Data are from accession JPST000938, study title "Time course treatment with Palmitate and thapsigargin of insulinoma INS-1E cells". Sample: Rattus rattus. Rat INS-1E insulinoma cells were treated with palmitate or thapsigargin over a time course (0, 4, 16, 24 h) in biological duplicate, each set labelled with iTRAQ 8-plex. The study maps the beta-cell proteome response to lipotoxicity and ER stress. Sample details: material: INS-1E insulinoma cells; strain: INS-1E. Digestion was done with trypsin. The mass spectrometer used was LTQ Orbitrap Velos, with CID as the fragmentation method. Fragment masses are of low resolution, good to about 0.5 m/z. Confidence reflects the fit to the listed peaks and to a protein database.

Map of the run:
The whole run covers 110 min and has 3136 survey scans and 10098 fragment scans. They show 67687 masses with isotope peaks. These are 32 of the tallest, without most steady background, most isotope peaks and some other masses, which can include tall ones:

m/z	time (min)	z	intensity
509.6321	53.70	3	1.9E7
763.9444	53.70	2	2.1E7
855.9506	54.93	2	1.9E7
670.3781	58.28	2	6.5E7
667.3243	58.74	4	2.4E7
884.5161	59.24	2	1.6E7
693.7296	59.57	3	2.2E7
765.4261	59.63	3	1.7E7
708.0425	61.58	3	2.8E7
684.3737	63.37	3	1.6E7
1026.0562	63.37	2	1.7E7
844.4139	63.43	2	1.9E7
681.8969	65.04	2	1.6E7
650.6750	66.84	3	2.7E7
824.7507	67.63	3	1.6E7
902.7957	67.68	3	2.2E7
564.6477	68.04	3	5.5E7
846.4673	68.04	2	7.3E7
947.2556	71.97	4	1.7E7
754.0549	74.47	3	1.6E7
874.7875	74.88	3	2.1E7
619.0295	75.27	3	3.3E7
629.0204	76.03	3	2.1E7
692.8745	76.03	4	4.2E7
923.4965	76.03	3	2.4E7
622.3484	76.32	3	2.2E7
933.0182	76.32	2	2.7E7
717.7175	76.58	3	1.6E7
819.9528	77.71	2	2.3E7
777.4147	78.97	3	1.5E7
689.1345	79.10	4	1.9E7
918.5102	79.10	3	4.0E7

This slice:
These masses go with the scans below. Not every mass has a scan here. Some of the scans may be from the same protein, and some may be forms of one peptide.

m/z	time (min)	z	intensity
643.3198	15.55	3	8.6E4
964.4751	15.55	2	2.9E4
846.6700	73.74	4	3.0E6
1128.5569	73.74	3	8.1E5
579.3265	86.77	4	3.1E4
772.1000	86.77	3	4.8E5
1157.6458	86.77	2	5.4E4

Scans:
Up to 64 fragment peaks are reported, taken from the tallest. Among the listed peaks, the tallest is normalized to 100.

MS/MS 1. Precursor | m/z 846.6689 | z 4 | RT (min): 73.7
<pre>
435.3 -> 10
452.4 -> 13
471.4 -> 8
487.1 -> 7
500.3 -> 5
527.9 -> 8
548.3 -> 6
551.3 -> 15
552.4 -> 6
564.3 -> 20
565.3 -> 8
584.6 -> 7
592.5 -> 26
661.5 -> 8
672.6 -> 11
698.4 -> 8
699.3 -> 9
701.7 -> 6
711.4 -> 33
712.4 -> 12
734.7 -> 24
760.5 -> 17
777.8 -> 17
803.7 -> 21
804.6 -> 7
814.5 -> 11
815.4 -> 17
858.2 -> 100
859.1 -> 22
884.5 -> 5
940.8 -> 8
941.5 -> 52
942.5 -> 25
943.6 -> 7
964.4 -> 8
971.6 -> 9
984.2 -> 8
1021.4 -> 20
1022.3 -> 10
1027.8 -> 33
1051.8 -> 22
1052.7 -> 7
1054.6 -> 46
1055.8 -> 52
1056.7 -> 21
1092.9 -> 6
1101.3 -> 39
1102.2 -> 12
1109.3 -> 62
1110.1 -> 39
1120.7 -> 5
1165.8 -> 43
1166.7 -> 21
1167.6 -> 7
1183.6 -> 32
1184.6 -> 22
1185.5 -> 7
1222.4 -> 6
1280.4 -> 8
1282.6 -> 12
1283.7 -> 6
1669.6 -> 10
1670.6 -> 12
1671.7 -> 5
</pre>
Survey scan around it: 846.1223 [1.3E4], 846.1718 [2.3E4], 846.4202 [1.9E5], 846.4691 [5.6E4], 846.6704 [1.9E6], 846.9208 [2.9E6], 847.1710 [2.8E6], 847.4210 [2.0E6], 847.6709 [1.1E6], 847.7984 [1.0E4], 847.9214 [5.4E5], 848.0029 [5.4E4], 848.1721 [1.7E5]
Top candidate: (itraq8)-FVM(ox)EGGLLDK(itraq8)PDNC(cam)PDM(diox)LFELMR, leaning; else (itraq8)-FVM(ox)EGGLLDK(itraq8)PDNC(cam)PDMLFELM(diox)R, doubtful
The peaks do not settle the modification site.
Matched peaks (best match): 548.3: y4 | 971.6: y7 | 1183.6: y9 | 592.5: y9^2 | 672.6: y10^2 | 1669.6: y13 | 1051.8: y14^2 | 701.7: y14^3 | 1109.3: y15^2 | 1165.8: y16^2 | 1222.4: y17^2 | 815.4: y17^3 | 452.4: b1 | 551.3: b2 | 698.4: b3 | 884.5: b5 | 941.5: b6 | 471.4: b6^2 | 1054.6: b7 | 527.9: b7^2 | 584.6: b8^2 | 1282.6: b9 | 858.2: b10^2 | 964.4: b12^2 | 1021.4: b13^2 | 1101.3: b14^2 | 777.8: y16^3 or y12-18^2 | 552.4: b2 isotope | 942.5: b6 isotope | 1184.6: y9 isotope | 1283.7: b9 isotope | 1670.6: y13 isotope

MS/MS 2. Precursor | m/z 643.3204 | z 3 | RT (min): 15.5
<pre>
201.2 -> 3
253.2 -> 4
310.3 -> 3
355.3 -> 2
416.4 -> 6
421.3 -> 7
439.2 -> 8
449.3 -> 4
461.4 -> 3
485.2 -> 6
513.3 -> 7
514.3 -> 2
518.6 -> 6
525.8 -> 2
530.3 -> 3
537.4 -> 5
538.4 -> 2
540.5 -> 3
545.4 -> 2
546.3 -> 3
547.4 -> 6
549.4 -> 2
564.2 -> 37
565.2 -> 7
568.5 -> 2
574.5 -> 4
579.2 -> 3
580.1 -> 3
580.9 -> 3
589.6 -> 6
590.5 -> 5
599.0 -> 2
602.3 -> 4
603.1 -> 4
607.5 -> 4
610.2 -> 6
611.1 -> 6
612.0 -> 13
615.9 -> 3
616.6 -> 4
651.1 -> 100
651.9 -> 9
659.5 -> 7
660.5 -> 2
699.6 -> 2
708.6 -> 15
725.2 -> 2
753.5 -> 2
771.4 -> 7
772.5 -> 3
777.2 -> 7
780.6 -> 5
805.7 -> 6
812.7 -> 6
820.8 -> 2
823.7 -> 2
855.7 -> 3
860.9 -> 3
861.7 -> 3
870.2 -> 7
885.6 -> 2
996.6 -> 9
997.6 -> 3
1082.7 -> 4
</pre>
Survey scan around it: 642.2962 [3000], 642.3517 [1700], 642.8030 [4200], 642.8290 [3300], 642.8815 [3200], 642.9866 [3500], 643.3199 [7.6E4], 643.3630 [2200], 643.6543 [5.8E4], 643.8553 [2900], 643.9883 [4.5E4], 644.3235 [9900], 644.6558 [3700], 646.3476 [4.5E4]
Top candidate: (ac)-M(ox)EGHDPK(itraq8)EPEQLR, confident
Matched peaks: 416.4: y3 | 545.4: y4 | 771.4: y6 | 651.1: y8^2 | 708.6: y9^2 | 777.2: y10^2 | 805.7: y11^2 | 870.2: y12^2 | 513.3: b4 | 725.2: b6 | 514.3: b4 isotope | 772.5: y6 isotope

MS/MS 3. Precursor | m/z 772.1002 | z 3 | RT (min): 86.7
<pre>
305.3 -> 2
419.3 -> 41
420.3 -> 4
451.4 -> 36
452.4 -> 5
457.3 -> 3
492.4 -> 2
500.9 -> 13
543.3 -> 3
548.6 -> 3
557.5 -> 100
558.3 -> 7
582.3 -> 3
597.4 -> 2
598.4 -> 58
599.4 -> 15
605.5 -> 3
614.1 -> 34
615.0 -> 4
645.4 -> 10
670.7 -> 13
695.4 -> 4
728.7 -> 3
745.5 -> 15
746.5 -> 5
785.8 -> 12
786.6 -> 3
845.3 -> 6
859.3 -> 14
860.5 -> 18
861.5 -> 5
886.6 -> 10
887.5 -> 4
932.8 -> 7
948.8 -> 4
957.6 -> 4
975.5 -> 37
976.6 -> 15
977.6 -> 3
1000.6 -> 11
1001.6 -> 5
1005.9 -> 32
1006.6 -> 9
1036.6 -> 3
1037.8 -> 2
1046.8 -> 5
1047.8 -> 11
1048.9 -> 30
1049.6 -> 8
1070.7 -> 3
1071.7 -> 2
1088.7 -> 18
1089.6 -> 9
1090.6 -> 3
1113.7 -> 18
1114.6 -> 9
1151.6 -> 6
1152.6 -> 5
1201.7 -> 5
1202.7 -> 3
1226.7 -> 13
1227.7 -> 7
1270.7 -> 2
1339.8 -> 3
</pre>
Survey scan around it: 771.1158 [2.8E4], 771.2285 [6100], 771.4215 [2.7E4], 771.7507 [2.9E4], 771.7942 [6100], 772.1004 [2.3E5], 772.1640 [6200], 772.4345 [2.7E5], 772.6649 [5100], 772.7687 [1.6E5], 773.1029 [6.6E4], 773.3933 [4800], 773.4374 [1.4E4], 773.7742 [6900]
Top candidate: (itraq8)-NPELQNLLLDDFFK(itraq8), confident
Matched peaks: 451.4: y1 | 598.4: y2 | 745.5: y3 | 860.5: y4 | 975.5: y5 | 1088.7: y6 | 1201.7: y7 | 948.8: y13^2 | 419.3: b1 | 645.4: b3 | 886.6: b5 | 1000.6: b6 | 500.9: b6^2 | 1113.7: b7 | 557.5: b7^2 | 1226.7: b8 | 614.1: b8^2 | 1339.8: b9 | 670.7: b9^2 | 785.8: b11^2 | 859.3: b12^2 | 957.6: y5-18 | 1070.7: y6-18 | 420.3: b1 isotope | 452.4: y1 isotope | 599.4: y2 isotope | 746.5: y3 isotope | 861.5: y4 isotope | 887.5: b5 isotope | 976.6: y5 isotope | 1001.6: b6 isotope | 1089.6: y6 isotope | 1114.6: b7 isotope | 1202.7: y7 isotope | 1227.7: b8 isotope

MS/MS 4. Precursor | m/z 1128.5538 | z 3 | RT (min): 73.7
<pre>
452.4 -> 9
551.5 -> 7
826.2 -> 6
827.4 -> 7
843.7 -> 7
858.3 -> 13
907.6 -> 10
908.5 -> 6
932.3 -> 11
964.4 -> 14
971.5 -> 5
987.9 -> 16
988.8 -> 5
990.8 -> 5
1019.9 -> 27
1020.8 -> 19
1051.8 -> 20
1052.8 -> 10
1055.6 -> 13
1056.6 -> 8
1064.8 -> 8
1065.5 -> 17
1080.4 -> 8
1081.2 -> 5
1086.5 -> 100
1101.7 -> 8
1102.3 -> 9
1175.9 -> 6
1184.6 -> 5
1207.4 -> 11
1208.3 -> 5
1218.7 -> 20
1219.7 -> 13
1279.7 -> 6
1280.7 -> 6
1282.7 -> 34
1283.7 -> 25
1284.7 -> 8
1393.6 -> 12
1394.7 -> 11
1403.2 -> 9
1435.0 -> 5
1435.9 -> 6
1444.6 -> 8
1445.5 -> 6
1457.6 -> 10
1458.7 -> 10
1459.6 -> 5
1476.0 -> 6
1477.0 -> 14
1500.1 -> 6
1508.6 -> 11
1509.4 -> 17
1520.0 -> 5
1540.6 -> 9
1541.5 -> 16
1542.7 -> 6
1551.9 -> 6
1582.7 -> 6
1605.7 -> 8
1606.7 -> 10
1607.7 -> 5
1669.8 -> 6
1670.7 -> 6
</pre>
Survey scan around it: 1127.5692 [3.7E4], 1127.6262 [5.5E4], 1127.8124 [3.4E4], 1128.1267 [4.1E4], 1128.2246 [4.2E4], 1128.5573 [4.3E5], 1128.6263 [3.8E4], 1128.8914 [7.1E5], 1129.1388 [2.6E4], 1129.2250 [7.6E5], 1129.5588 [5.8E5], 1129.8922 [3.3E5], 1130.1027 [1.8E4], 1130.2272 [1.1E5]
Top candidate: (itraq8)-FVM(ox)EGGLLDK(itraq8)PDNC(cam)PDM(diox)LFELMR, doubtful; else (itraq8)-FVM(ox)EGGLLDK(itraq8)PDNC(cam)PDMLFELM(diox)R, doubtful
The peaks do not settle the modification site.
Matched peaks (best match): 971.5: y7 | 1086.5: y8 | 1457.6: y11 | 1669.8: y13 | 1051.8: y14^2 | 452.4: b1 | 551.5: b2 | 827.4: b4 | 1282.7: b9 | 858.3: b10^2 | 964.4: b12^2 | 1207.4: b16^2 | 1283.7: b9 isotope | 1670.7: y13 isotope

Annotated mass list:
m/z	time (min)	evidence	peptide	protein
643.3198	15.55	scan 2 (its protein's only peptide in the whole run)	(ac)-M(ox)EGHDPK(itraq8)EPEQLR	Heterogeneous nuclear ribonucleoprotein A3-like (A0ABK0LMP4) (rests on one peptide)
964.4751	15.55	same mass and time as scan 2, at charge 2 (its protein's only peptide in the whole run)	(ac)-M(ox)EGHDPK(itraq8)EPEQLR	Heterogeneous nuclear ribonucleoprotein A3-like (A0ABK0LMP4) (rests on one peptide)
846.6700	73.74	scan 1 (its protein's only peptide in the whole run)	(itraq8)-FVM(ox)EGGLLDK(itraq8)PDNC(cam)PDM(diox)LFELMR (site uncertain)	Igf1r (rests on one peptide)
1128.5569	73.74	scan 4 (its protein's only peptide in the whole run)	(itraq8)-FVM(ox)EGGLLDK(itraq8)PDNC(cam)PDM(diox)LFELMR (only a guess)	Igf1r, if the peptide is right (rests on one peptide)
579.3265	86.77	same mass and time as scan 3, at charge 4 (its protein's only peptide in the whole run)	(itraq8)-NPELQNLLLDDFFK(itraq8)	Pgd (rests on one peptide)
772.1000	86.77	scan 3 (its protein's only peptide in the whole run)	(itraq8)-NPELQNLLLDDFFK(itraq8)	Pgd (rests on one peptide)
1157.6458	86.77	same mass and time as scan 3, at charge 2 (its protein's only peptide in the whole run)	(itraq8)-NPELQNLLLDDFFK(itraq8)	Pgd (rests on one peptide)